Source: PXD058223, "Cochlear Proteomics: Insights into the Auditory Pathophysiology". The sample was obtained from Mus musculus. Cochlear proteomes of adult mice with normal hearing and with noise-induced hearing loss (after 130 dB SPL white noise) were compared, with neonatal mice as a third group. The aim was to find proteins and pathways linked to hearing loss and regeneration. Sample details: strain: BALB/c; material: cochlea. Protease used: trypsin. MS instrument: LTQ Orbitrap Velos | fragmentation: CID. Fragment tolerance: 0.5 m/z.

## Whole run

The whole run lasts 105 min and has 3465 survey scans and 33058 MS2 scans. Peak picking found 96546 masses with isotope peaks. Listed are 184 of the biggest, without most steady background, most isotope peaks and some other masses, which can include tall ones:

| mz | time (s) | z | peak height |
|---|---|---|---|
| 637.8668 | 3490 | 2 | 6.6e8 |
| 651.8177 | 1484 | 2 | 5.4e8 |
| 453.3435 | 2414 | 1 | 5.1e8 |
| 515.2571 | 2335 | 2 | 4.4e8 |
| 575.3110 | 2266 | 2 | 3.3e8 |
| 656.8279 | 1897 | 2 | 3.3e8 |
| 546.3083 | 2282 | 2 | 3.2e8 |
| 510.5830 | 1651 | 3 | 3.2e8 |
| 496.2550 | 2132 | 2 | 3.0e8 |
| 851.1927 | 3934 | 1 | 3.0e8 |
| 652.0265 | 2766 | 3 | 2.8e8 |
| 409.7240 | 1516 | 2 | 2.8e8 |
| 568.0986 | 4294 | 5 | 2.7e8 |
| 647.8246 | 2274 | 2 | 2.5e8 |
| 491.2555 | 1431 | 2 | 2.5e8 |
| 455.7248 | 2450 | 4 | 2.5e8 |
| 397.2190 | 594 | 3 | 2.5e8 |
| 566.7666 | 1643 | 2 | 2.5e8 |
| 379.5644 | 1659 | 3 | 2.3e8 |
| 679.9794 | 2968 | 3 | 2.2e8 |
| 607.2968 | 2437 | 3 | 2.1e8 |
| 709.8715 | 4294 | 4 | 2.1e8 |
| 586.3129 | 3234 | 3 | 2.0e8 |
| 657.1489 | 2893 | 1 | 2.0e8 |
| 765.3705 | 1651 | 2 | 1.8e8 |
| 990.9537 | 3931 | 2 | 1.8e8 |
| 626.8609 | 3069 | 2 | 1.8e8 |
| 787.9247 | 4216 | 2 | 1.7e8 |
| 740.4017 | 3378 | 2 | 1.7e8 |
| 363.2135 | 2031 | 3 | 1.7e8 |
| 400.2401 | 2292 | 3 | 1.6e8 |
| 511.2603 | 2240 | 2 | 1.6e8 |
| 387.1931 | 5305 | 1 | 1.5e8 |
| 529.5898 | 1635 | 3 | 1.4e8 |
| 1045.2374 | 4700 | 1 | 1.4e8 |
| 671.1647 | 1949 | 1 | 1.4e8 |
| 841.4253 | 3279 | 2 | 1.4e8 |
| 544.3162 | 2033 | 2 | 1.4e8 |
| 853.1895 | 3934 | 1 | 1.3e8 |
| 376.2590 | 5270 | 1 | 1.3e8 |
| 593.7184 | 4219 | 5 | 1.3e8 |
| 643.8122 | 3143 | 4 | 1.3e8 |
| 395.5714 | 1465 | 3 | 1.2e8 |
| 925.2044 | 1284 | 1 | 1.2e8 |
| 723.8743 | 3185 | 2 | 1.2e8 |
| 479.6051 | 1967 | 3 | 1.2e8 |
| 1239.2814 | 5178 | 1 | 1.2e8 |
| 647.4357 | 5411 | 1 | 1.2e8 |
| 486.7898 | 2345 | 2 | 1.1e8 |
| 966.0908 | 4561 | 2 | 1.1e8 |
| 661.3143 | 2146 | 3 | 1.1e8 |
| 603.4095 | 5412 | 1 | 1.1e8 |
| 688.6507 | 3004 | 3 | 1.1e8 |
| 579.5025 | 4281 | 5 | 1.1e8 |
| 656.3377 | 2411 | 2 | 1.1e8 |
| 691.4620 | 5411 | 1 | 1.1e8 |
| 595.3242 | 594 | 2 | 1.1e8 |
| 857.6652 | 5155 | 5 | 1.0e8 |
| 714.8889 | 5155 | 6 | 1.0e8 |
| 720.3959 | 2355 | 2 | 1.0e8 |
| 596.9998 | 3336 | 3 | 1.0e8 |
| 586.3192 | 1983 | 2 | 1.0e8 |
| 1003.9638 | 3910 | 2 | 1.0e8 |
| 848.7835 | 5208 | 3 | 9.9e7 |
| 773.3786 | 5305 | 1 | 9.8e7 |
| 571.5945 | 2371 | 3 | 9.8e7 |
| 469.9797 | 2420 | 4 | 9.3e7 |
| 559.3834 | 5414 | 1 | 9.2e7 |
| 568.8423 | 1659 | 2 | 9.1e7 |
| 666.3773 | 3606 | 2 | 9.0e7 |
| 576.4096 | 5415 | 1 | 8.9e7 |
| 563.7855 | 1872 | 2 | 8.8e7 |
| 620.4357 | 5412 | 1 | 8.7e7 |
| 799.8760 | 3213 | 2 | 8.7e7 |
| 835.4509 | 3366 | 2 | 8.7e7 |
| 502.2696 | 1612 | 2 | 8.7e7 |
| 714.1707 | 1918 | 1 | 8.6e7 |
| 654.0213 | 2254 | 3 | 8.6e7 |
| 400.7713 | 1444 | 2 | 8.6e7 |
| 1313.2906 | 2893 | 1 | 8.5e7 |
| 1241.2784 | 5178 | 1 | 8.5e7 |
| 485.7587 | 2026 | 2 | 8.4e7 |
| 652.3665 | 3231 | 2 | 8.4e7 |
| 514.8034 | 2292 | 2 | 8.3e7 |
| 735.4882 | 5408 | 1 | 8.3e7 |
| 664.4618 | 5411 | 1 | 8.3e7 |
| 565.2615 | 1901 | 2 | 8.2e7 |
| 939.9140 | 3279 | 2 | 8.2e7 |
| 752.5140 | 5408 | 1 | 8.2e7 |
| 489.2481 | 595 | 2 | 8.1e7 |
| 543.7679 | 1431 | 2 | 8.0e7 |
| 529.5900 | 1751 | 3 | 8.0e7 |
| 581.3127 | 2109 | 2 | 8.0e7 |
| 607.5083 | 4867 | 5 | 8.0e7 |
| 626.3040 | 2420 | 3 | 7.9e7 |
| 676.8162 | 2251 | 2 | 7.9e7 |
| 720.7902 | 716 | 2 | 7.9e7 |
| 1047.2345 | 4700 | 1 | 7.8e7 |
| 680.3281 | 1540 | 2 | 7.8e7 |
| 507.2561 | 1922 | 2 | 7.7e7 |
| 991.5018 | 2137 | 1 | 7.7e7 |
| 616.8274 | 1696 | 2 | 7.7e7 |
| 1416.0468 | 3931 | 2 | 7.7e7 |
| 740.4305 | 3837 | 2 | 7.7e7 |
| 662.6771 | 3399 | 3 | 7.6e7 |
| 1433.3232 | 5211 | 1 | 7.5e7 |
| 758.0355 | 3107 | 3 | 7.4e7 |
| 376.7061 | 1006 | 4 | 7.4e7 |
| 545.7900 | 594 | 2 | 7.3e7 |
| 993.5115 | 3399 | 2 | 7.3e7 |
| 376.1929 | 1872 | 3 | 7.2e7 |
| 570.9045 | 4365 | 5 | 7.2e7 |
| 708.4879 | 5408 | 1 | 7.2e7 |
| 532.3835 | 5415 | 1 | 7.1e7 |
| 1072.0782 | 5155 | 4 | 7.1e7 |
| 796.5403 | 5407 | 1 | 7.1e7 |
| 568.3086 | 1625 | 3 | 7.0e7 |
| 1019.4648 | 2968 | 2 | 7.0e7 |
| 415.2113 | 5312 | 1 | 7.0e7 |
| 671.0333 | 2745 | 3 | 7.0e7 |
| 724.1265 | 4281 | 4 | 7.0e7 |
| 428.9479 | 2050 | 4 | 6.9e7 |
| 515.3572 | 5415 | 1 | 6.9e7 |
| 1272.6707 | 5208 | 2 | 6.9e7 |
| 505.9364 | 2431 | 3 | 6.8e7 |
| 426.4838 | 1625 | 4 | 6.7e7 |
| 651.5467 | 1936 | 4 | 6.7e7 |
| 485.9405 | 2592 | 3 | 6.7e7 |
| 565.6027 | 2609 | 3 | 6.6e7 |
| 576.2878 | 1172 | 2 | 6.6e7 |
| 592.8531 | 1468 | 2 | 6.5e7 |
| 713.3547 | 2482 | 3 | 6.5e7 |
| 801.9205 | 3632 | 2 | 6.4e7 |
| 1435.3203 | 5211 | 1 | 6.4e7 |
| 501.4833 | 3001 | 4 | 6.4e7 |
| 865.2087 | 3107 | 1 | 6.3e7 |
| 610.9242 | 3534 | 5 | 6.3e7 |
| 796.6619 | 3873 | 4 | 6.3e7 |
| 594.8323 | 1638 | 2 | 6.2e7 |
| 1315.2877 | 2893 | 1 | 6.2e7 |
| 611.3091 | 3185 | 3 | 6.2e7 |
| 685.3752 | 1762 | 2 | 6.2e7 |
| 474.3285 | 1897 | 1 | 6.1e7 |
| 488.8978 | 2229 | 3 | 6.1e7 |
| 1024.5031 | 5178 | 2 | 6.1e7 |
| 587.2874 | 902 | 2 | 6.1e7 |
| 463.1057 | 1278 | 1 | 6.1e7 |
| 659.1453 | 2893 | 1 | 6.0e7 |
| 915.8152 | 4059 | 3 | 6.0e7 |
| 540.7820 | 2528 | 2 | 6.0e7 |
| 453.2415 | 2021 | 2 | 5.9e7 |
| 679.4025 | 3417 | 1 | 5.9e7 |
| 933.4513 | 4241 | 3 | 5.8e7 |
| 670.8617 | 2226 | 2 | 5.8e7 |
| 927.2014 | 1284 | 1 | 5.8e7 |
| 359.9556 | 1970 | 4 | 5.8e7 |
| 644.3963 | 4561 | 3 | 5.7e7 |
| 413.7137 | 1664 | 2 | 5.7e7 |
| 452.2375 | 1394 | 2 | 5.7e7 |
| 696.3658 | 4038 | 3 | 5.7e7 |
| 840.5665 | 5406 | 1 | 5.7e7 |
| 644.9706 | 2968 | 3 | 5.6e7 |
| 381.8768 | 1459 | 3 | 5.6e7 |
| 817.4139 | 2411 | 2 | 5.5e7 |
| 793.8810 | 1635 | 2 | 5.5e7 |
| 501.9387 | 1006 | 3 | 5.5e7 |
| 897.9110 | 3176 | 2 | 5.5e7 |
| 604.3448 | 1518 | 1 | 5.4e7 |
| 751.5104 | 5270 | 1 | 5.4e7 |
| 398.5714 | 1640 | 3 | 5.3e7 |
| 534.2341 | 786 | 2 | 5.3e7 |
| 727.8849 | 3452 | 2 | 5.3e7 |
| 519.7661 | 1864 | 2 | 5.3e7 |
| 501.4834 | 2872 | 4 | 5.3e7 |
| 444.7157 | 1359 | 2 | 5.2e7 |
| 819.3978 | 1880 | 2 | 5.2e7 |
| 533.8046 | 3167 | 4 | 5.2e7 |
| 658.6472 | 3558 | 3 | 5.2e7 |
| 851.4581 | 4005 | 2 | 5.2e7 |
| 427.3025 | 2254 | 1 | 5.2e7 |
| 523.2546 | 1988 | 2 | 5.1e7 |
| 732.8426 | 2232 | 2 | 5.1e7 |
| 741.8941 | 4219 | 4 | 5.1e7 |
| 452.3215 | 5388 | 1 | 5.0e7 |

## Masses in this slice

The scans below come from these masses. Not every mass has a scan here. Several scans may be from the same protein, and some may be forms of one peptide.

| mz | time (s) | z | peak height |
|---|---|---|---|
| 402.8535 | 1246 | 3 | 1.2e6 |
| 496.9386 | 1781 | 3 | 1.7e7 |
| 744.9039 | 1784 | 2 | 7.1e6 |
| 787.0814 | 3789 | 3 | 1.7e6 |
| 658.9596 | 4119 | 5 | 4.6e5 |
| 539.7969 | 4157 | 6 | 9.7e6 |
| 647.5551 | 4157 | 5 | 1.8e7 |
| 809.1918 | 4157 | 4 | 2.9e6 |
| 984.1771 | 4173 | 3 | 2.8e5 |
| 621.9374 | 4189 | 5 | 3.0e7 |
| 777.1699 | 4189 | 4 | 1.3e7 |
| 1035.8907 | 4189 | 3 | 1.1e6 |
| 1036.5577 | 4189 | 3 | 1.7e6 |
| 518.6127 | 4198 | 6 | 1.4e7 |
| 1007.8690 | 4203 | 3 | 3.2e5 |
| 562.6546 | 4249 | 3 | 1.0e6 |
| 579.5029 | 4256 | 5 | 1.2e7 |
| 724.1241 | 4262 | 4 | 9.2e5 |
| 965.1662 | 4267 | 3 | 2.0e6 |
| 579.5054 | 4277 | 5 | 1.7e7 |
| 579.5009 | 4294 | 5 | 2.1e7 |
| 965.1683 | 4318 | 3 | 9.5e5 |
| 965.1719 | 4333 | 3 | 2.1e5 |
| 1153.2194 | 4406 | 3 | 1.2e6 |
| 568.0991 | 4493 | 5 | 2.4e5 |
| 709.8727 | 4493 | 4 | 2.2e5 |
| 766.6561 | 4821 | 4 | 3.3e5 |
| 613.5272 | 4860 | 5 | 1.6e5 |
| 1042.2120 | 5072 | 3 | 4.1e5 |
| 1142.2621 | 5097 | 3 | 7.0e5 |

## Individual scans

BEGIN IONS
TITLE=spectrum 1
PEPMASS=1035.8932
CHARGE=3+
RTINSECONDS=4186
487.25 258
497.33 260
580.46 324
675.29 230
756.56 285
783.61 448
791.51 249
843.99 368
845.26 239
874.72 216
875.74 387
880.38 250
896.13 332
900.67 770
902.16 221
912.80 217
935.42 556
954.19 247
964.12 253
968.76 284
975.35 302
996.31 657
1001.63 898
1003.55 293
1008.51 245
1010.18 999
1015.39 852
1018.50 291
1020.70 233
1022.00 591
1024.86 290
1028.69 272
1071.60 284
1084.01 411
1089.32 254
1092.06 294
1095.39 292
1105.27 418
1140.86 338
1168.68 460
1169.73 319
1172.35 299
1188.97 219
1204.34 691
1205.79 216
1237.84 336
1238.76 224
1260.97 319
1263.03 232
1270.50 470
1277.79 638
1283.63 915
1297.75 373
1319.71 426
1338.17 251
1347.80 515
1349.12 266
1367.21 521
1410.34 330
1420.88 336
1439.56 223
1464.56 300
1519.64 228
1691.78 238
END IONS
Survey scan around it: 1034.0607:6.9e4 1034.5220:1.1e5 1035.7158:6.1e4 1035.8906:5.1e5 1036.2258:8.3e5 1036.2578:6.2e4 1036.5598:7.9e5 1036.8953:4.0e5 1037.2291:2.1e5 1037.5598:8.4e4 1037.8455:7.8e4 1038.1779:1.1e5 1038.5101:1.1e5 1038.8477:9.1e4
Proposed peptides:
1) VADALASAAGHLDDLPGALSALSDLHAHKLR: 90%
From: Hemoglobin subunit alpha (Hba, P01942) (or a close relative)
Peak identities: y7 (874.72), b19++ (880.38), y19++ or b22++ (1015.39), y20++ (1071.60), y22++ (1168.68), y23++ (1204.34), y11 (1260.97), y25++ (1283.63), y12 (1347.80), b15 (1420.88)

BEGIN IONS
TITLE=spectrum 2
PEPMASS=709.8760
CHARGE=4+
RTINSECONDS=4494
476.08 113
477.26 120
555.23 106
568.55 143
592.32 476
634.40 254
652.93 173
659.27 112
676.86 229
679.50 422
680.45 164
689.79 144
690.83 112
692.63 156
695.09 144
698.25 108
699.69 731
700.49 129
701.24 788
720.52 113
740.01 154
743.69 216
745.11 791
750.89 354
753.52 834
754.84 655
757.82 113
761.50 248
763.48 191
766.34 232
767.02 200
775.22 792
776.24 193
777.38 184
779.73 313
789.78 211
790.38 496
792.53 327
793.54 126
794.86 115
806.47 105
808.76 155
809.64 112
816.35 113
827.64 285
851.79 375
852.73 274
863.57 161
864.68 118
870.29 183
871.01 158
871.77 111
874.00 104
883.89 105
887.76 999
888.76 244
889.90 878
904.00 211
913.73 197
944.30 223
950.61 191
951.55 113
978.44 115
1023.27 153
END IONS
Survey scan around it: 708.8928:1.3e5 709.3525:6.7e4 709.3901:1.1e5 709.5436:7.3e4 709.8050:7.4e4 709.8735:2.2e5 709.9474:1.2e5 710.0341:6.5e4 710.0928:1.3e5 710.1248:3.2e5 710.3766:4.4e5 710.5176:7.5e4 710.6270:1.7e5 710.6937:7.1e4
Proposed peptides:
1) KVADALASAAGHLDDLPGALSALSDLHAH: 99%
From: Hemoglobin subunit alpha (Hba, P01942) (or a close relative)
Peak identities: y4 (477.26), y5 (592.32), y6 (679.50), y6 isotope (680.45), b16++ (775.22), y7 (792.53), y7 isotope (793.54), b9 (827.64), y8 (863.57), b19++ (887.76), b20++ (944.30), y9 (950.61), y9 isotope (951.55), b22++ (1023.27)

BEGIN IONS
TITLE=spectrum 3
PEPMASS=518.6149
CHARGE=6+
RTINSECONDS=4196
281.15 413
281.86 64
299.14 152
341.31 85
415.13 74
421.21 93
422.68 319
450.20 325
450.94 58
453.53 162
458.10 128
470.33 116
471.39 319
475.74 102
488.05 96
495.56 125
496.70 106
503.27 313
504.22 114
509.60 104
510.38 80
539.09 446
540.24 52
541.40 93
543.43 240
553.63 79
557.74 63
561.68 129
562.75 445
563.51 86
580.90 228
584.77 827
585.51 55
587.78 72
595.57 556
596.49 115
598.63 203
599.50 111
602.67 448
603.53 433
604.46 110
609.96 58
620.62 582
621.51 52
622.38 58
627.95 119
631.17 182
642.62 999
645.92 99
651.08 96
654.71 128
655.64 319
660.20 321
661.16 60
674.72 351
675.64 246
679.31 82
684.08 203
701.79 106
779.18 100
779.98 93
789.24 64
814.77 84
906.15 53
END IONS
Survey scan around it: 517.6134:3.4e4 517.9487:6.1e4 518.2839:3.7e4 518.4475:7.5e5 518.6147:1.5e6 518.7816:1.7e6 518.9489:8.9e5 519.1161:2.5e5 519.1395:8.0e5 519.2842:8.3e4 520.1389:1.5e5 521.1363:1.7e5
Proposed peptides:
1) VADALASAAGHLDDLPGALSALSDLHAHKLR as its M+1 isotope: 70%
From: Hemoglobin subunit alpha (Hba, P01942) (or a close relative), if the peptide is right
Peak identities: b5 (470.33), y8++ (495.56), y9++ or b12++ (539.09), b6 (541.40), y16+++ (562.75), y10++ (595.57)

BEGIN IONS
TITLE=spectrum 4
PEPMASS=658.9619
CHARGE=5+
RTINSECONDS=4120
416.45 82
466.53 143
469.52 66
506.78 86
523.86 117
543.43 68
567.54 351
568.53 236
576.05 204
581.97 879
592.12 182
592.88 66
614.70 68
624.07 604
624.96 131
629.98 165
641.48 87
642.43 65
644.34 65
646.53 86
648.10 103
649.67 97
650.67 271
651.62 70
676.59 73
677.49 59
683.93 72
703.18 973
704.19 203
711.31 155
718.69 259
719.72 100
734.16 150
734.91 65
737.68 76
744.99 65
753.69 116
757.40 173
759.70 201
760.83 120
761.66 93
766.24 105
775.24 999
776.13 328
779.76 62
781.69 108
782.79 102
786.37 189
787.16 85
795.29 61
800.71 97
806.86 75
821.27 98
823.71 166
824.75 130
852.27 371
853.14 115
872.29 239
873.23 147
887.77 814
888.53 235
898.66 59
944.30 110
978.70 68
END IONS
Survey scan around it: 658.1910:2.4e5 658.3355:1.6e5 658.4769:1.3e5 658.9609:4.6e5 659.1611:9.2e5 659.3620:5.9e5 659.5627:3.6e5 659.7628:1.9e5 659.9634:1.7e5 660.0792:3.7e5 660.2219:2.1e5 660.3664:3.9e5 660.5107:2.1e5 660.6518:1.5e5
Proposed peptides:
1) KVADALASAAGHLDDLPGALSALSDLHAH(cam)KLR: 20%
2) KVADALASAAGHLDDLPGALSALSDLH(cam)AHKLR: 15%
3) KVADALASAAGHLDDLPGALSALSD(cam)LHAHKLR: 5%
The site of the modification is ambiguous.
From: Hemoglobin subunit alpha (Hba, P01942) (or a close relative), if the peptide is right
Peak identities (best match): y3 (416.45), y7++ (466.53), y9++ (567.54), y16+++ (581.97), y10++ (624.07), y12++ (703.18), b16++ (775.24), b17++ or y15++ (823.71), b18++ (852.27), y16++ (872.29), b19++ (887.77), b20++ (944.30), b21-H2O++ (978.70)

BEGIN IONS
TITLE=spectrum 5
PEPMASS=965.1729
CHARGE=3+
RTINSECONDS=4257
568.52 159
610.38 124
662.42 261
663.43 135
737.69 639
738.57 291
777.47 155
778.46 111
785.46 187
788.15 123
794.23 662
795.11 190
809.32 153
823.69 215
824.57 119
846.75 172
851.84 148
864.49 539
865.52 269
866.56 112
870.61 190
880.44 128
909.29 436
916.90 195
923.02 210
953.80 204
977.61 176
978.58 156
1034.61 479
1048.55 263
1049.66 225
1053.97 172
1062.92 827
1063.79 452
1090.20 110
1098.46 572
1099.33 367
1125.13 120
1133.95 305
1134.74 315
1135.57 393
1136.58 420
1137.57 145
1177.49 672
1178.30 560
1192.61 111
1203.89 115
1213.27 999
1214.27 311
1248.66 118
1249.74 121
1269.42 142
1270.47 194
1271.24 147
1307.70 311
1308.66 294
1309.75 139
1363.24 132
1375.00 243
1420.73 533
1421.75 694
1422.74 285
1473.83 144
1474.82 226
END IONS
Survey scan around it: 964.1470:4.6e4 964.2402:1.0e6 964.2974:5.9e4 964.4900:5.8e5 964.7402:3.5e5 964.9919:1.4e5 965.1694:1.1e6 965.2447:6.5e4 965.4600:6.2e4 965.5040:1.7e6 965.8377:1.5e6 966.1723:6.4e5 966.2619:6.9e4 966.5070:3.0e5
Proposed peptides:
1) VADALASAAGHLDDLPGALSALSDLH(cam)AHK: 35%
2) VADALASAAGHLDDLPGALSALSDLHAH(cam)K: 35%
The site of the modification is ambiguous.
From: Hemoglobin subunit alpha (Hba, P01942) (or a close relative), if the peptide is right
Peak identities (best match): b7-H2O (610.38), y5 (662.42), y5 isotope (663.43), y14++ (737.69), y6 (777.47), b17++ (788.15), y15++ (794.23), b18++ (823.69), y7 (864.49), y7 isotope (865.52), b19++ (880.44), y17++ (909.29), y8 (977.61), y9 (1048.55), y20++ (1062.92), y21++ (1098.46), y22++ (1133.95), y10 (1135.57), y23++ (1177.49), b13 (1192.61), y11 (1248.66), y25++ (1269.42), b26++ (1270.47), b14 (1307.70), b14 isotope (1308.66), b15 (1420.73), y14 (1473.83)

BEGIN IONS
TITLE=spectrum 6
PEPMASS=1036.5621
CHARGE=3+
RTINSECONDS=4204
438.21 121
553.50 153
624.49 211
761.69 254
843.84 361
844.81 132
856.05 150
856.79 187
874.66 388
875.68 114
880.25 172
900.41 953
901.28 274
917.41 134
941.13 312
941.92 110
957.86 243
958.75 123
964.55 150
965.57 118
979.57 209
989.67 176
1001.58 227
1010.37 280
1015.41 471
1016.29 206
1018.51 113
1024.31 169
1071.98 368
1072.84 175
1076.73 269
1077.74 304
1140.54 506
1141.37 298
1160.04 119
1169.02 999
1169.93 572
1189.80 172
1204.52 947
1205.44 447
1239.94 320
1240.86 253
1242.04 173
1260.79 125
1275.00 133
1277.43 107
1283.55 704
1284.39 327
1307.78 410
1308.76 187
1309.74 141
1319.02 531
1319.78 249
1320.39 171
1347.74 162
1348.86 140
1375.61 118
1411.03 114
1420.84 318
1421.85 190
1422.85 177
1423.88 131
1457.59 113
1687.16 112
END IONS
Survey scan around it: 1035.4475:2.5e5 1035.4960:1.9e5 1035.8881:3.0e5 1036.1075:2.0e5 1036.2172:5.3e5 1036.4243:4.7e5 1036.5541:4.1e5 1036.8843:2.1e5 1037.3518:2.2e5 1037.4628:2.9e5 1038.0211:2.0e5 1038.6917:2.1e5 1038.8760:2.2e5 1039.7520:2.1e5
Proposed peptides:
1) VADALASAAGHLDDLPGALSALSDLHAHKLR as its M+2 isotope: 99%
From: Hemoglobin subunit alpha (Hba, P01942) (or a close relative)
Peak identities: y4 (553.50), y5 (624.49), y6 (761.69), y16++ (843.84), y25+++ (856.05), y7 (874.66), y7 isotope (875.68), b19++ (880.25), y17++ (900.41), y27+++ (917.41), y28+++ (941.13), y18++ (957.86), b11 (964.55), b11 isotope (965.57), y29+++ (979.57), y8 (989.67), y19++ (1015.41), y20++ (1071.98), y9 (1076.73), b12 (1077.74), y21++ (1140.54), y22++ (1169.02), y10 (1189.80), y23++ (1204.52), y24++ (1239.94), y11 (1260.79), b27++ (1277.43), y25++ (1283.55), b14 (1307.78), b14 isotope (1308.76), y26++ (1319.02), y12 (1347.74), y12 isotope (1348.86), y27++ (1375.61), y28++ (1411.03), b15 (1420.84), b15 isotope (1421.85), b30-H2O++ (1457.59)

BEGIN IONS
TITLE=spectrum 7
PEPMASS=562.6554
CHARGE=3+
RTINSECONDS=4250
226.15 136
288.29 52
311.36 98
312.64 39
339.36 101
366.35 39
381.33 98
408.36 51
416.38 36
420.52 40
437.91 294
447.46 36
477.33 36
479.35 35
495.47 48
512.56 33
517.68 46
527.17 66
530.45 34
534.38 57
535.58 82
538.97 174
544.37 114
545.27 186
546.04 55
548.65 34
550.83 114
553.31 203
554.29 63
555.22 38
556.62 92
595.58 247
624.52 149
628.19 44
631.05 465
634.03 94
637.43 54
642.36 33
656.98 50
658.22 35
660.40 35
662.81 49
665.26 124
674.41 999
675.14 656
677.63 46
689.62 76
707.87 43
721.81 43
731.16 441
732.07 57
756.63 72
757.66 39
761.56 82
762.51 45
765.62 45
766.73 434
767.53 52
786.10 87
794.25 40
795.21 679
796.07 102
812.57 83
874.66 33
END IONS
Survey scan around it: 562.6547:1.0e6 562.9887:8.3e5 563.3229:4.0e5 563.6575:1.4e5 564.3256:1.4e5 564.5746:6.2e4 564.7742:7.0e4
Proposed peptides:
1) PGALSALSDLHAHKLR: 99%
From: Hemoglobin subunit alpha (Hba, P01942) (or a close relative)
Peak identities: b3 (226.15), y2 (288.29), a4 (311.36), b4 (339.36), y6++ (381.33), b5-H2O (408.36), y3 (416.38), y7++ (437.91), b6-H2O (479.35), y8++ (495.47), y9++ (538.97), y10++ (595.58), y5 (624.52), y11++ (631.05), y12++ (674.41), y13++ (731.16), b15++ (756.63), y6 (761.56), y6 isotope (762.51), y14++ (766.73), y15-H2O++ (786.10), y15++ (795.21), b9 (812.57), y7 (874.66)

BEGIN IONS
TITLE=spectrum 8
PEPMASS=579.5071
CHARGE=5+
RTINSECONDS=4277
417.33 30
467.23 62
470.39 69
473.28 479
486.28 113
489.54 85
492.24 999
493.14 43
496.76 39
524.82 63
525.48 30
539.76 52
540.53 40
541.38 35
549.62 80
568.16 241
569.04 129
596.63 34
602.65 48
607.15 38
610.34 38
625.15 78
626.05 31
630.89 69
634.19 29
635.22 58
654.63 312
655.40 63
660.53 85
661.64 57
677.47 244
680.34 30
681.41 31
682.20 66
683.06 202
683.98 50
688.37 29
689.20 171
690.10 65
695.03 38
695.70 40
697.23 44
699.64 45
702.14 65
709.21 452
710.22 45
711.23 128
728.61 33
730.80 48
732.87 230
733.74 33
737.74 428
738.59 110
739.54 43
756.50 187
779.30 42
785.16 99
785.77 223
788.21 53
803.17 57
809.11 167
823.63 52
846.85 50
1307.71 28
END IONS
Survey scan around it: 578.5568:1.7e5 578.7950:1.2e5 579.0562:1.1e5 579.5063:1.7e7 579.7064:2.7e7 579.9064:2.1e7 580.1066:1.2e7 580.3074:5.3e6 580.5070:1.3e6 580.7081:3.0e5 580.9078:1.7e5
Proposed peptides:
1) VADALASAAGHLDDLPGALSALSDLH(cam)AHK: 30%
2) VADALASAAGHLDDLPGALSALSDLHAH(cam)K: 30%
3) VADALASAAGHLDDLPGALSALSD(cam)LHAHK: 10%
The site of the modification is ambiguous.
From: Hemoglobin subunit alpha (Hba, P01942) (or a close relative), if the peptide is right
Peak identities (best match): b5 (470.39), y14-H2O+++ or y14-NH3+++ (486.28), y8++ (489.54), y14+++ (492.24), y16+++ or y10++ (568.16), b7-H2O (610.34), b14++ (654.63), y12++ (660.53), b8-H2O (681.41), y13++ (689.20), b15++ (711.23), y14++ (737.74), y22+++ (756.50), y15-H2O++ or y23+++ (785.16), y24+++ (809.11), b18++ (823.63), b14 (1307.71)

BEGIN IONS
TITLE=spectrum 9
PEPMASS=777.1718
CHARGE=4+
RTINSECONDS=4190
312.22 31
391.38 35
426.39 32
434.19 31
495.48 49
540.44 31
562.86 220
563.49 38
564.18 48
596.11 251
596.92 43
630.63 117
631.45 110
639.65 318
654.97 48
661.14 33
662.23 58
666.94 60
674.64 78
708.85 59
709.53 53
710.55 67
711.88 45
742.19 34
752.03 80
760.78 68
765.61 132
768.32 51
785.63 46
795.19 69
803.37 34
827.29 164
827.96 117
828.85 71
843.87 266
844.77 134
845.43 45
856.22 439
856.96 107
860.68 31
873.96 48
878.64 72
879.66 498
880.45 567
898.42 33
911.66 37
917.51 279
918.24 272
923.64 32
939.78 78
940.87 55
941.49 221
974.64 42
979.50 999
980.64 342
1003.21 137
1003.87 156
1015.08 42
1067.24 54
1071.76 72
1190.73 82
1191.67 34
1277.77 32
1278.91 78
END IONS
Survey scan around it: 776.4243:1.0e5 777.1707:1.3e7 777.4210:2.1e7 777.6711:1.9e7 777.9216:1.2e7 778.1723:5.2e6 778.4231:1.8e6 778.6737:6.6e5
Proposed peptides:
1) VADALASAAGHLDDLPGALSALSDLHAHKLR: 98%
From: Hemoglobin subunit alpha (Hba, P01942) (or a close relative)
Peak identities: y16+++ (562.86), y15++ (795.19), b10 (827.29), y16++ (843.87), y25+++ (856.22), b19++ (880.45), y27+++ (917.51), b20++ (923.64), y29+++ (979.50), y30+++ (1003.21), y19++ (1015.08), y20++ (1071.76)

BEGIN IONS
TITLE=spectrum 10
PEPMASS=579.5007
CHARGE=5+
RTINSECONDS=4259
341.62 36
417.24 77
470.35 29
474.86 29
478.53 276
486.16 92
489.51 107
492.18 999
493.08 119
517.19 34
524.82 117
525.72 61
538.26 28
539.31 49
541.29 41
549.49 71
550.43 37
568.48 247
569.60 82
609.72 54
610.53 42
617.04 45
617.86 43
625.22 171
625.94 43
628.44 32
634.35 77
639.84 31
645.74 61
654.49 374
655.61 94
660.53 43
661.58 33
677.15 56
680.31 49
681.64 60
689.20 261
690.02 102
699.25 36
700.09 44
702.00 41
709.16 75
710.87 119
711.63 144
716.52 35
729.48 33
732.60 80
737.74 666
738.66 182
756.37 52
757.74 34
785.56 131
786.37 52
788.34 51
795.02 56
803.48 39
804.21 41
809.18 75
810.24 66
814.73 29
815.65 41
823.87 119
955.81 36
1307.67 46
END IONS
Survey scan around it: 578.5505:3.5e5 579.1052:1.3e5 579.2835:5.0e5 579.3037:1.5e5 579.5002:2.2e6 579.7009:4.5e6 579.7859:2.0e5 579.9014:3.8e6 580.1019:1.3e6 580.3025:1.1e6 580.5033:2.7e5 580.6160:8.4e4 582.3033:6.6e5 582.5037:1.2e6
Proposed peptides: not identified

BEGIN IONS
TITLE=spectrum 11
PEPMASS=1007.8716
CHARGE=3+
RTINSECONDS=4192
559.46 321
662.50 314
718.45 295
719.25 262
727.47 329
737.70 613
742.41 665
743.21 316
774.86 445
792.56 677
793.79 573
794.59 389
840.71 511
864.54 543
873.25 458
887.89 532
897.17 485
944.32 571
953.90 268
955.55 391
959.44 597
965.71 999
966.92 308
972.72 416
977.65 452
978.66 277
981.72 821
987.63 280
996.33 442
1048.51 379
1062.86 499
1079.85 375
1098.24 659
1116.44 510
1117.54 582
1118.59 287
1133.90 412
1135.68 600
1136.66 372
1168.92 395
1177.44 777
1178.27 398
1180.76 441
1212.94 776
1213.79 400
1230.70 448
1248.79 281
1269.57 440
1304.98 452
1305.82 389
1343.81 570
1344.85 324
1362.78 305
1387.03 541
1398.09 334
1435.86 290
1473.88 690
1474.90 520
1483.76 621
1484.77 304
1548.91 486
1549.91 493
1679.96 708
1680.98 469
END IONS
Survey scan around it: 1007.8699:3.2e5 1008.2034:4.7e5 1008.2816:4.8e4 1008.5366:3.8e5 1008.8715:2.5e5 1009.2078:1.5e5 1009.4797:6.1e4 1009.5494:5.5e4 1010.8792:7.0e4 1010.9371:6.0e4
Proposed peptides:
1) KVADALASAAGHLDDLPGALSALSDLHAH(cam)K: 40%
2) KVADALASAAGHLDDLPGALSALSDLH(cam)AHK: 30%
The site of the modification is ambiguous.
From: Hemoglobin subunit alpha (Hba, P01942) (or a close relative), if the peptide is right
Peak identities (best match): y5 (662.50), b15++ (718.45), b16++ (774.86), y7 (864.54), b19++ (887.89), b20++ (944.32), b11 (955.55), y18++ (965.71), y8 (977.65), y8 isotope (978.66), b21++ (987.63), y9 (1048.51), y20++ (1062.86), b23++ (1079.85), y21++ (1098.24), y22++ (1133.90), y10 (1135.68), y10 isotope (1136.66), y23++ (1177.44), b25++ (1180.76), y24++ (1212.94), y11 (1248.79), y25++ (1269.57), y26++ (1304.98), y28++ (1398.09), b15 (1435.86), y14 (1473.88), y14 isotope (1474.90), b16 (1548.91), b16 isotope (1549.91)

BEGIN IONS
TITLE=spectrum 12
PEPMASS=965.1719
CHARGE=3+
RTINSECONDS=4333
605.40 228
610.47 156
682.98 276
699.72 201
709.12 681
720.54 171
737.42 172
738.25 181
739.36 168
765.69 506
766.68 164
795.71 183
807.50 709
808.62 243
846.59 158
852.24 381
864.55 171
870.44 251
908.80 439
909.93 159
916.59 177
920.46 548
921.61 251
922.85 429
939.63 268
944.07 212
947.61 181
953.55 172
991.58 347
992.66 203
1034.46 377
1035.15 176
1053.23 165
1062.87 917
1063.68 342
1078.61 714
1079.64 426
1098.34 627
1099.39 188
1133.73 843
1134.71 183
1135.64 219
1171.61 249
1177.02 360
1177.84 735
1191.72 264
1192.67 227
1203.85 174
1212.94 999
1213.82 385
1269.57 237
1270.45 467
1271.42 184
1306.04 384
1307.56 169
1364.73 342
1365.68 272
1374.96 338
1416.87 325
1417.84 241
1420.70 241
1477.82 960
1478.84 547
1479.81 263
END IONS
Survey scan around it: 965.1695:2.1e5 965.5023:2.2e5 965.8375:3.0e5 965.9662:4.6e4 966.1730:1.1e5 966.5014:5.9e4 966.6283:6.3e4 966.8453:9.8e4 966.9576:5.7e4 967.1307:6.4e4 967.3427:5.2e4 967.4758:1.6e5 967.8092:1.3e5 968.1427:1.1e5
Proposed peptides:
1) VADALASAAGHLDD(cam)LPGALSALSDLHAHK: 30%
2) VADALASAAGH(cam)LDDLPGALSALSDLHAHK: 30%
3) VADALASAAGHLD(cam)DLPGALSALSDLHAHK: 10%
The site of the modification is ambiguous.
From: Hemoglobin subunit alpha (Hba, P01942) (or a close relative), if the peptide is right
Peak identities (best match): y5 (605.40), b7-H2O (610.47), b14++ (682.98), y14++ (709.12), y6 (720.54), y15++ (765.69), y7 (807.50), y7 isotope (808.62), b18++ (852.24), y8 (920.46), y8 isotope (921.61), y9 (991.58), y9 isotope (992.66), y19++ (1034.46), b22-H2O++ (1035.15), y20++ (1062.87), y10 (1078.61), y10 isotope (1079.64), y21++ (1098.34), y22++ (1133.73), y23++ (1177.02), y11 (1191.72), y24-H2O++ (1203.85), y24++ (1212.94), b26++ (1270.45), b27++ (1306.04), b14 (1364.73), b14 isotope (1365.68), y14 (1416.87), y14 isotope (1417.84), b15 (1477.82), b15 isotope (1478.84)

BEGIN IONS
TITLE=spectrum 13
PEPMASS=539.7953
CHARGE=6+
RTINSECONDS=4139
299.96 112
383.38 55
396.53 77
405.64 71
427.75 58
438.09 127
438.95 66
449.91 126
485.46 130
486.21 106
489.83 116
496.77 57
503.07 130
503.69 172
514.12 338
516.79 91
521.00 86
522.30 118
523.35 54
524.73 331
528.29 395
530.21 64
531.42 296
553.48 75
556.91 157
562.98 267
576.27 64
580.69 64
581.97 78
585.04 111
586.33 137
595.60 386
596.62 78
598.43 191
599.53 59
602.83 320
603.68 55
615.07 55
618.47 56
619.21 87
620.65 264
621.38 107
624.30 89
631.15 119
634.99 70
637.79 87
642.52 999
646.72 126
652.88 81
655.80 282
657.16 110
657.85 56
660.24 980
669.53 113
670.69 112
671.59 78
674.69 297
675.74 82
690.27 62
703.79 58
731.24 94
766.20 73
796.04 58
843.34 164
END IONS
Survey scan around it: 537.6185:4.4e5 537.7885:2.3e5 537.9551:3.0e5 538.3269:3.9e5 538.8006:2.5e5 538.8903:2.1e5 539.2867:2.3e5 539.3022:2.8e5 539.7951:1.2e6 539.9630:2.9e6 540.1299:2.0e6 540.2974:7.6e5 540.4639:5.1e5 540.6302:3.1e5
Proposed peptides:
1) KVADALASAAGHLDDLPGALSALSDLHAHKLR: 90%
From: Hemoglobin subunit alpha (Hba, P01942) (or a close relative)
Peak identities: b6++ (299.96), b10++ (449.91), b5 (485.46), y4 (553.48), y10++ (595.60), b6 (598.43), b6 isotope (599.53), y5 (624.30), b7 (669.53)

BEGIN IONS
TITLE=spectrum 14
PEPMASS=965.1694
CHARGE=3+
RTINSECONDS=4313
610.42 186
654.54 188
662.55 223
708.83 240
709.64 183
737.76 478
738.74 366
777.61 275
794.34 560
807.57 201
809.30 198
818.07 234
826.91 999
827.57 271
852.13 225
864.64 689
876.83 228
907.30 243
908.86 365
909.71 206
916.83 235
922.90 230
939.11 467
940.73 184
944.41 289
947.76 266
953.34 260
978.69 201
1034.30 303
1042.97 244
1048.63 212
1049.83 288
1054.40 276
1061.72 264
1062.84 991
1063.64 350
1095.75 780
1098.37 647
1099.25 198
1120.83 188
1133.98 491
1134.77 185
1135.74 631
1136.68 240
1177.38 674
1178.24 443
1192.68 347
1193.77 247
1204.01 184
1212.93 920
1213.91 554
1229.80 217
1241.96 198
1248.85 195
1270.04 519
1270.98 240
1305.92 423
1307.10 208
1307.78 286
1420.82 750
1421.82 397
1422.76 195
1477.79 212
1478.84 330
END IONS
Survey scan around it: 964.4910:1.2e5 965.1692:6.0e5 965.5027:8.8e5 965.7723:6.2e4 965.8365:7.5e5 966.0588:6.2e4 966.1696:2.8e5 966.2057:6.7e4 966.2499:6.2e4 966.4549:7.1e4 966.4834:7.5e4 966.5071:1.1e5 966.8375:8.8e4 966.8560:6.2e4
Proposed peptides:
1) VADALASAAGHLDDLPGALSALSDLH(cam)AHK: 40%
2) VADALASAAGHLDDLPGALSALSDLHAH(cam)K: 25%
3) VADALASAAGHLDDLPGALSALSD(cam)LHAHK: 5%
The site of the modification is ambiguous.
From: Hemoglobin subunit alpha (Hba, P01942) (or a close relative), if the peptide is right
Peak identities (best match): b7-H2O (610.42), b14++ (654.54), y5 (662.55), y14++ (737.76), y6 (777.61), y15++ (794.34), b10 (827.57), y7 (864.64), y27+++ or y17++ (908.86), b28+++ (916.83), y19++ (1034.30), y9 (1048.63), y20++ (1062.84), y21++ (1098.37), y22++ (1133.98), y10 (1135.74), y10 isotope (1136.68), y23++ (1177.38), b13 (1192.68), b13 isotope (1193.77), y24++ (1212.93), y11 (1248.85), b27++ (1305.92), b14 (1307.78), b15 (1420.82), b15 isotope (1421.82)

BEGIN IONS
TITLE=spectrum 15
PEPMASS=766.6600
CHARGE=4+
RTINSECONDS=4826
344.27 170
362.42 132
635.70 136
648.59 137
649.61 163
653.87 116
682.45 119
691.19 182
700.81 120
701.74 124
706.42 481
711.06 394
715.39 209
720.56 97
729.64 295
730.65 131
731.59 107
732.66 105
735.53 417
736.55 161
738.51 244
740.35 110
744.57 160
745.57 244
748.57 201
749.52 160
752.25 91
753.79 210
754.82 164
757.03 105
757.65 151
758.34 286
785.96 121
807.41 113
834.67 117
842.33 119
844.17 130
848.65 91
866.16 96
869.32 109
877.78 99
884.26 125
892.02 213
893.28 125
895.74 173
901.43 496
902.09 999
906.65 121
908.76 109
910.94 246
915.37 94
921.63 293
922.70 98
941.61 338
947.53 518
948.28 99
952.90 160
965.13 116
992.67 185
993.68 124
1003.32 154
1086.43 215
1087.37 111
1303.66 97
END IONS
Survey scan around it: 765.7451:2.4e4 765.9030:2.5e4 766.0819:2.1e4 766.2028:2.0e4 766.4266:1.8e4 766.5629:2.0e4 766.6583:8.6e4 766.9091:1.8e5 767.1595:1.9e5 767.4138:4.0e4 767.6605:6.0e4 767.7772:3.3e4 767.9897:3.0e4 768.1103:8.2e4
Proposed peptides:
1) SHHPADFTPAVHASLDKFLASVSTVLTSK: 50%
2) SHHPADFTPAVHASLDKFIASVSTVLTSK: 50%
These differ only by I and L, which have the same mass.
From: Hemoglobin subunit alpha (Hba, P01942) (or a close relative)
Peak identities (best match): b3-H2O (344.27), b3 (362.42), y18+++ (635.70), y6 (648.59), b12++ (649.61), y13++ (691.19), y7 (735.53), y7 isotope (736.55), y14++ (748.57), y22+++ (758.34), y23+++ (807.41), y8 (834.67), b16++ (842.33), y16++ (848.65), y17++ (884.26), b8 (893.28), b17++ (906.65), y9 (921.63), y9 isotope (922.70), y27+++ (947.53), y18++ (952.90), y10 (992.67), y10 isotope (993.68), y21++ (1086.43), y25++ (1303.66)

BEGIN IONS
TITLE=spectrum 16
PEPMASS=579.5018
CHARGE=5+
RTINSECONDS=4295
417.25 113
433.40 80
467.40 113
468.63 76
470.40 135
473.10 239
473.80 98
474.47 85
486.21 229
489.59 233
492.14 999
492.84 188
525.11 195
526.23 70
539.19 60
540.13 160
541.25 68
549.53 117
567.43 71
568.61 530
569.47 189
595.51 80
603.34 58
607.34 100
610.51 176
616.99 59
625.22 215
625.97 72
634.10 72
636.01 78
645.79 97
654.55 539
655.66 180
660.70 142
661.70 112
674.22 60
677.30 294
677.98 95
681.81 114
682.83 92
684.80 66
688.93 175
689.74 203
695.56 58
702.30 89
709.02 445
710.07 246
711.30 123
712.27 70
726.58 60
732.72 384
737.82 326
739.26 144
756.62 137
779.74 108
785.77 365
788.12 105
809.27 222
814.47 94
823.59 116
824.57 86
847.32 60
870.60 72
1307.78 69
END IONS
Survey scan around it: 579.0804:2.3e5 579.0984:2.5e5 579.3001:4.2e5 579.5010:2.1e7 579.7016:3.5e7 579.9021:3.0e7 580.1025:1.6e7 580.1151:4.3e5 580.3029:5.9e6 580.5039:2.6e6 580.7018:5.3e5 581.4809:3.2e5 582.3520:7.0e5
Proposed peptides:
1) VADALASAAGH(cam)LDDLPGALSALSDLHAHK: 20%
2) VADALASAAGHLD(cam)DLPGALSALSDLHAHK: 15%
3) VADALASAAGHLDDLPGALSALSDLH(cam)AHK: 10%
4) VADALASAAGHLDDLPGALSALSDLHAH(cam)K: 10%
The site of the modification is ambiguous.
From: Hemoglobin subunit alpha (Hba, P01942) (or a close relative), if the peptide is right
Peak identities (best match): b5 (470.40), y14+++ (473.10), y4 (492.14), y18+++ or b13++ (625.22), y6-H2O (702.30), y14++ or y20+++ (709.02), y21+++ (732.72), b15++ (739.26), b16++ (788.12), b26+++ (847.32)

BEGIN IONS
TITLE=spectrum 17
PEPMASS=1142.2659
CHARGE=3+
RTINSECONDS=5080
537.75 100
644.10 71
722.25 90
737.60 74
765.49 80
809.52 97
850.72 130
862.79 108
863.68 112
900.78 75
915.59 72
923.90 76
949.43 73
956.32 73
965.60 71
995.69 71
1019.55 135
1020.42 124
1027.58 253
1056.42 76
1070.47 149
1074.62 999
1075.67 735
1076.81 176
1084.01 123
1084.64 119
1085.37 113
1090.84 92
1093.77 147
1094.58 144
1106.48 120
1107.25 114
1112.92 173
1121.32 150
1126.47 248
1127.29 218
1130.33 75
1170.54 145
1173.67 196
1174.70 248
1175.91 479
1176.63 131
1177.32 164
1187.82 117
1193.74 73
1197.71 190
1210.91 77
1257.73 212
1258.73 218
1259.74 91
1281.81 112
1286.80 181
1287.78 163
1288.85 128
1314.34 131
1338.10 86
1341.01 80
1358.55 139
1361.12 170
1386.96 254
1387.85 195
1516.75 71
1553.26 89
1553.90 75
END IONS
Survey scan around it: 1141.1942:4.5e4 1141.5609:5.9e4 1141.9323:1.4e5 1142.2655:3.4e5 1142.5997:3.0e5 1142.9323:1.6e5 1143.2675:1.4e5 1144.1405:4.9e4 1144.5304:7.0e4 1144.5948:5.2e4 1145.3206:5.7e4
Proposed peptides:
1) ALQDPNVAAFMVEPIQGEAGVIVPDPGYLTGVR as its M+1 isotope: 75%
From: Ornithine aminotransferase, mitochondrial (Oat, P29758), if the peptide is right
Peak identities: y12++ (644.10), y7 (765.49), b8 (809.52), y17++ (850.72), b18++ (956.32), y20++ (1019.55), b10 (1027.58), y10 (1074.62), y10 isotope (1075.67), y21++ (1084.01), b22++ (1126.47), y11 (1173.67), b23++ (1175.91), b12 (1257.73), b25++ (1281.81), y12 (1286.80), y12 isotope (1287.78)

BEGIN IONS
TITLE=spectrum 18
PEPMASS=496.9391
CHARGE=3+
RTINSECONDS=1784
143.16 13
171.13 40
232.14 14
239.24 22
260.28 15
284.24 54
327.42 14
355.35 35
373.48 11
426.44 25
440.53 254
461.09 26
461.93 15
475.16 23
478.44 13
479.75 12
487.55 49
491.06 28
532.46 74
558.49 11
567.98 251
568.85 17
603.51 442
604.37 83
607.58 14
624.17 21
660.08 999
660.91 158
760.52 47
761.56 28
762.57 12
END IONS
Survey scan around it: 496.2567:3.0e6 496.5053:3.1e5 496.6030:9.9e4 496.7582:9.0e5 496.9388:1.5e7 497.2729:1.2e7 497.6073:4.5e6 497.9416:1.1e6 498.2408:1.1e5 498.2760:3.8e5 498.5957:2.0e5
Proposed peptides:
1) GILAADESTGSIAKR: 90%
From: Fructose-bisphosphate aldolase A (Aldoa, P05064)
Peak identities: b2 (171.13), b3 (284.24), b4 (355.35), b5 (426.44), y13+++ (440.53), y9++ (475.16), y4 (487.55), precursor-H2O+++ (491.06), y10++ (532.46), y11++ (567.98), y12++ (603.51), y13++ (660.08)

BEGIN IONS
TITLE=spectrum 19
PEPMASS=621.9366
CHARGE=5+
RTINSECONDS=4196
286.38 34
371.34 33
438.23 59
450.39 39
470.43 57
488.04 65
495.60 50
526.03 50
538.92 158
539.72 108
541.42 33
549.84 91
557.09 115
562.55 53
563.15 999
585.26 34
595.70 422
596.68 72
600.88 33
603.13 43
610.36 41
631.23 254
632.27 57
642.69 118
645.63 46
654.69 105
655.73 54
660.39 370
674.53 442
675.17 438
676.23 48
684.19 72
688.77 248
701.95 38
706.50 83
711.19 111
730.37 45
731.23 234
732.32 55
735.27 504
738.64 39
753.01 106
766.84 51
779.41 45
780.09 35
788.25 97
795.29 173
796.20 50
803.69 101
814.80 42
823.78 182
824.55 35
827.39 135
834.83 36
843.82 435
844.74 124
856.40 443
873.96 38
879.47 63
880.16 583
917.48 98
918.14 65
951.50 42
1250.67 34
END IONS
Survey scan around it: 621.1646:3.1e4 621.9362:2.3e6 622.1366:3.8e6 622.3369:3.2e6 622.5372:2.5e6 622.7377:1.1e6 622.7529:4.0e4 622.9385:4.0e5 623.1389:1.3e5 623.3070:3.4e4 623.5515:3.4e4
Same neutral mass as scan 9, in a different charge state and at about the same time. Recurring here: that scan's b10, b19++, y15++, y16++ and y27+++.
Proposed peptides:
1) VADALASAAGHLDDLPGALSALSDLHAHKLR: 99%
From: Hemoglobin subunit alpha (Hba, P01942) (or a close relative)
Peak identities: b5 (470.43), y9++ (538.92), b6 (541.42), y10++ (595.70), b7-H2O (610.36), y11++ (631.23), b14++ (654.69), y12++ (674.53), b15++ (711.19), y13++ (731.23), b17++ (788.25), y15++ (795.29), b18++ (823.78), b10 (827.39), y16++ (843.82), b19++ (880.16), y27+++ (917.48)

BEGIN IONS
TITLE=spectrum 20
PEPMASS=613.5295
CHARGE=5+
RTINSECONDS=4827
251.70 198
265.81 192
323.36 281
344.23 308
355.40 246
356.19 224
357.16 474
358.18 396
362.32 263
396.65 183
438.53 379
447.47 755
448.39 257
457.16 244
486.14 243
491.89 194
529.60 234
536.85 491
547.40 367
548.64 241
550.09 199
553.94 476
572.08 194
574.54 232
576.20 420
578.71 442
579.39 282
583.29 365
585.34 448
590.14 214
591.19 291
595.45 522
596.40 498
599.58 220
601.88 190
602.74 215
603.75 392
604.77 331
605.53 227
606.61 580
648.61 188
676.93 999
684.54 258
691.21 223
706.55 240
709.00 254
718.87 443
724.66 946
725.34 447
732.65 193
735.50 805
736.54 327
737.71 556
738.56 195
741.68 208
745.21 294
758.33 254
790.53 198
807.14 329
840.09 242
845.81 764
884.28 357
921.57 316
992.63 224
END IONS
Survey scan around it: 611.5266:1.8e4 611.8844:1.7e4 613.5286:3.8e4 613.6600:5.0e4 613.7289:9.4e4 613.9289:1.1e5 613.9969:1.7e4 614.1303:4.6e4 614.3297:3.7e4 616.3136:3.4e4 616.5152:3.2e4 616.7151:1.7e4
Proposed peptides:
1) SHHPADFTPAVHASLDKFLASVSTVLTSK: 50%
2) SHHPADFTPAVHASLDKFIASVSTVLTSK: 50%
These differ only by I and L, which have the same mass.
From: Hemoglobin subunit alpha (Hba, P01942) (or a close relative)
Peak identities (best match): b5++ (265.81), b6++ (323.36), b3 (362.32), b7++ (396.65), b8++ (447.47), b14+++ (486.14), y5 (547.40), y21+++ (724.66), y7 (735.50), y7 isotope (736.54), y22+++ (758.33), y24+++ (845.81), y17++ (884.28), y9 (921.57), y10 (992.63)

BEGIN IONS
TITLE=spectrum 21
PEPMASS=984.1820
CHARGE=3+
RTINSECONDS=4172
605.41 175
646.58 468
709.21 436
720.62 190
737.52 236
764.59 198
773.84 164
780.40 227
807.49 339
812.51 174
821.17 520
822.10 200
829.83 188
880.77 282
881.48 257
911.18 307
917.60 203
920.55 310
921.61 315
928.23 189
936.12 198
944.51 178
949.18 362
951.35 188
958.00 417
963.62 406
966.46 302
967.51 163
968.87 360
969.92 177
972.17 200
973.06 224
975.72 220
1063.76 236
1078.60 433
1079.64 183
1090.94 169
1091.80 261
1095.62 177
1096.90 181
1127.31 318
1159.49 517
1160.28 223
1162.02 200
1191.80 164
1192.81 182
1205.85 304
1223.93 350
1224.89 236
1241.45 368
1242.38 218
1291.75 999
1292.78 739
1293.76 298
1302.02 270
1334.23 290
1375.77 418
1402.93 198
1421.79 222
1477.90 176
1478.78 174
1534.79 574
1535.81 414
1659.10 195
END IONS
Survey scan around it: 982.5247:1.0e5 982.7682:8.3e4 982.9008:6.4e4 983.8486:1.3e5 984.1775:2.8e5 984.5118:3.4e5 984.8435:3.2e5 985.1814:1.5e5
Proposed peptides: no confident match

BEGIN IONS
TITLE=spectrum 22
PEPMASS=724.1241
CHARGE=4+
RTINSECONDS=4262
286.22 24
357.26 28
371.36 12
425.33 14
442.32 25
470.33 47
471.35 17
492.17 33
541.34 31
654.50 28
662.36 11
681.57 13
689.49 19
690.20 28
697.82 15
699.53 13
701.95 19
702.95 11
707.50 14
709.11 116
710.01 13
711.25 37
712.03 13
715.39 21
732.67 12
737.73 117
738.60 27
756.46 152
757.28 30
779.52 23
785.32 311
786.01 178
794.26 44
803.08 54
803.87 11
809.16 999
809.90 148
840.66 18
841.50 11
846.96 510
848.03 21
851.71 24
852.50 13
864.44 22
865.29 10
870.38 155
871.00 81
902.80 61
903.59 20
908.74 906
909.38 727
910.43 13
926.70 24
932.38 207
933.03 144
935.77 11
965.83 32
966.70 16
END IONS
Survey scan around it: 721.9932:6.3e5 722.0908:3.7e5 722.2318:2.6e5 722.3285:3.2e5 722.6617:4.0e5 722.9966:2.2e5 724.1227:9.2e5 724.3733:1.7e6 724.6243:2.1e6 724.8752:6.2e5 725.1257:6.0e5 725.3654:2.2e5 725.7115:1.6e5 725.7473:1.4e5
Proposed peptides:
1) VADALASAAGHLDDLPGALSALSDLH(cam)AHK: 30%
2) VADALASAAGHLDDLPGALSALSDLHAH(cam)K: 30%
3) VADALASAAGHLDDLPGALSALSD(cam)LHAHK: 10%
The site of the modification is ambiguous.
From: Hemoglobin subunit alpha (Hba, P01942) (or a close relative), if the peptide is right
Peak identities (best match): b3 (286.22), b4 (357.26), b5 (470.33), b5 isotope (471.35), b6 (541.34), b14++ (654.50), y20+++ (709.11), y14++ (737.73), y22+++ (756.46), y23+++ (785.32), y15++ (794.26), y24+++ (809.16), y16++ (851.71), y7 (864.44), y7 isotope (865.29), y26+++ (870.38), b19-H2O++ or b27+++ (871.00), y17++ (909.38), y28+++ (932.38), y18++ (965.83)

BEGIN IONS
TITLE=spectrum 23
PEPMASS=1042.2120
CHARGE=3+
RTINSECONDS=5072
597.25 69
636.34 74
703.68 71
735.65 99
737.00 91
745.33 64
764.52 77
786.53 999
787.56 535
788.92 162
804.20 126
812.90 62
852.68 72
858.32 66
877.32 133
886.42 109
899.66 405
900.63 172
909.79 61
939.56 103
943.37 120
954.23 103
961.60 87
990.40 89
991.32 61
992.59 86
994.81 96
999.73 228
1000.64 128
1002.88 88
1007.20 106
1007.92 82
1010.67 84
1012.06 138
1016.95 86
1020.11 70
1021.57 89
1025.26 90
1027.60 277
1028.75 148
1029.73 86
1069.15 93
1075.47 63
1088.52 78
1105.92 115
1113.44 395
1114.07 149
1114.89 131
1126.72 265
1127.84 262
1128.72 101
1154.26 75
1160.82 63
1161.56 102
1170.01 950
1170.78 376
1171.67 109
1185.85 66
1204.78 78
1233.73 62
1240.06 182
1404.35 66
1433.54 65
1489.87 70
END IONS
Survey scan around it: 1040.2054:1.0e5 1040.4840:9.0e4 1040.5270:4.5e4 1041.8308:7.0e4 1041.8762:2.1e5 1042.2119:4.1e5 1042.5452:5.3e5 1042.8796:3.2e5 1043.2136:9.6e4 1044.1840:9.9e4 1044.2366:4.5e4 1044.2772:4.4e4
Proposed peptides:
1) AFSDPFVEAEKSN(deam)LAYDIVQLPTGLTGIK: 75%
2) AFSDPFVEAEKSNLAYDIVQLPTGLTGIK as its M+1 isotope: 5%
From: Heat shock 70 kDa protein 4 (Hspa4, Q61316), if the peptide is right
Peak identities (best match): b7 (764.52), y8 (786.53), y8 isotope (787.56), y9 (899.66), y9 isotope (900.63), y10-NH3 (1010.67), y19++ (1016.95), y10 (1027.60), y10 isotope (1028.75), b10-H2O (1075.47), b20++ (1113.44), y11 (1126.72), b21++ (1170.01), y12 (1240.06), b27++ (1433.54), b28++ (1489.87)

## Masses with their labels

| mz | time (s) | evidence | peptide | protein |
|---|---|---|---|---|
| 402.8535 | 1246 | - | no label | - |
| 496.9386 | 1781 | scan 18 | GILAADESTGSIAKR | Aldoa |
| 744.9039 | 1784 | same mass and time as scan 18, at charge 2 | GILAADESTGSIAKR | Aldoa |
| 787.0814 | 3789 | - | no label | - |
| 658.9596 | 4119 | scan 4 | KVADALASAAGHLDDLPGALSALSDLHAH(cam)KLR (only a guess) | Hba (or a close relative), if the peptide is right |
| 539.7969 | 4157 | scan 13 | KVADALASAAGHLDDLPGALSALSDLHAHKLR | Hba (or a close relative) |
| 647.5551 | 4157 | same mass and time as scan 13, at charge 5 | KVADALASAAGHLDDLPGALSALSDLHAHKLR | Hba (or a close relative) |
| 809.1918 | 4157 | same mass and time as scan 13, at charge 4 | KVADALASAAGHLDDLPGALSALSDLHAHKLR | Hba (or a close relative) |
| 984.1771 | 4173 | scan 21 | no label | - |
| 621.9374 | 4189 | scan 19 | VADALASAAGHLDDLPGALSALSDLHAHKLR | Hba (or a close relative) |
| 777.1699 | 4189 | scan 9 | VADALASAAGHLDDLPGALSALSDLHAHKLR | Hba (or a close relative) |
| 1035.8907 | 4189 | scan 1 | VADALASAAGHLDDLPGALSALSDLHAHKLR | Hba (or a close relative) |
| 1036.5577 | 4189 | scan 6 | VADALASAAGHLDDLPGALSALSDLHAHKLR as its M+2 isotope | Hba (or a close relative) |
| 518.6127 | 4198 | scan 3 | VADALASAAGHLDDLPGALSALSDLHAHKLR as its M+1 isotope (uncertain) | Hba (or a close relative), if the peptide is right |
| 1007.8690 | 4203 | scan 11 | KVADALASAAGHLDDLPGALSALSDLHAH(cam)K (only a guess) | Hba (or a close relative), if the peptide is right |
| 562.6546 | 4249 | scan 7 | PGALSALSDLHAHKLR | Hba (or a close relative) |
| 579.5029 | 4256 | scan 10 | no label | - |
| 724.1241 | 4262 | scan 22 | VADALASAAGHLDDLPGALSALSDLH(cam)AHK (only a guess) | Hba (or a close relative), if the peptide is right |
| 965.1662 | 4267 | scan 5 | VADALASAAGHLDDLPGALSALSDLH(cam)AHK (only a guess) | Hba (or a close relative), if the peptide is right |
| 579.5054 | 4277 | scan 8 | VADALASAAGHLDDLPGALSALSDLH(cam)AHK (only a guess) | Hba (or a close relative), if the peptide is right |
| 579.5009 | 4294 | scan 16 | VADALASAAGH(cam)LDDLPGALSALSDLHAHK (only a guess) | Hba (or a close relative), if the peptide is right |
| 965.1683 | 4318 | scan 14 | VADALASAAGHLDDLPGALSALSDLH(cam)AHK (only a guess) | Hba (or a close relative), if the peptide is right |
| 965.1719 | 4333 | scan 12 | VADALASAAGHLDD(cam)LPGALSALSDLHAHK (only a guess) | Hba (or a close relative), if the peptide is right |
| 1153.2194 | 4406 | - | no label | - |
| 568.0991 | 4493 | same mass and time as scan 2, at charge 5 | KVADALASAAGHLDDLPGALSALSDLHAH | Hba (or a close relative) |
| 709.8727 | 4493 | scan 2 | KVADALASAAGHLDDLPGALSALSDLHAH | Hba (or a close relative) |
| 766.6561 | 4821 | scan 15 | SHHPADFTPAVHASLDKFLASVSTVLTSK (I or L uncertain) | Hba (or a close relative) |
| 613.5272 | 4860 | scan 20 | SHHPADFTPAVHASLDKFLASVSTVLTSK (I or L uncertain) | Hba (or a close relative) |
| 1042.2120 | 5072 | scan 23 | AFSDPFVEAEKSN(deam)LAYDIVQLPTGLTGIK (uncertain) | Hspa4, if the peptide is right |
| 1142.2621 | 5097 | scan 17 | ALQDPNVAAFMVEPIQGEAGVIVPDPGYLTGVR as its M+1 isotope (uncertain) | Oat, if the peptide is right |

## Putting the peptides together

- Scans 1, 2, 6, 7, 9, 13, 15, 19 and 20: 5 peptides of Hemoglobin subunit alpha (Hba, P01942). These scans cover residues 62-93 and 112-140 of its 142 residues. Scans 3, 4, 5, 8, 11, 12, 14, 16 and 22 may belong here too.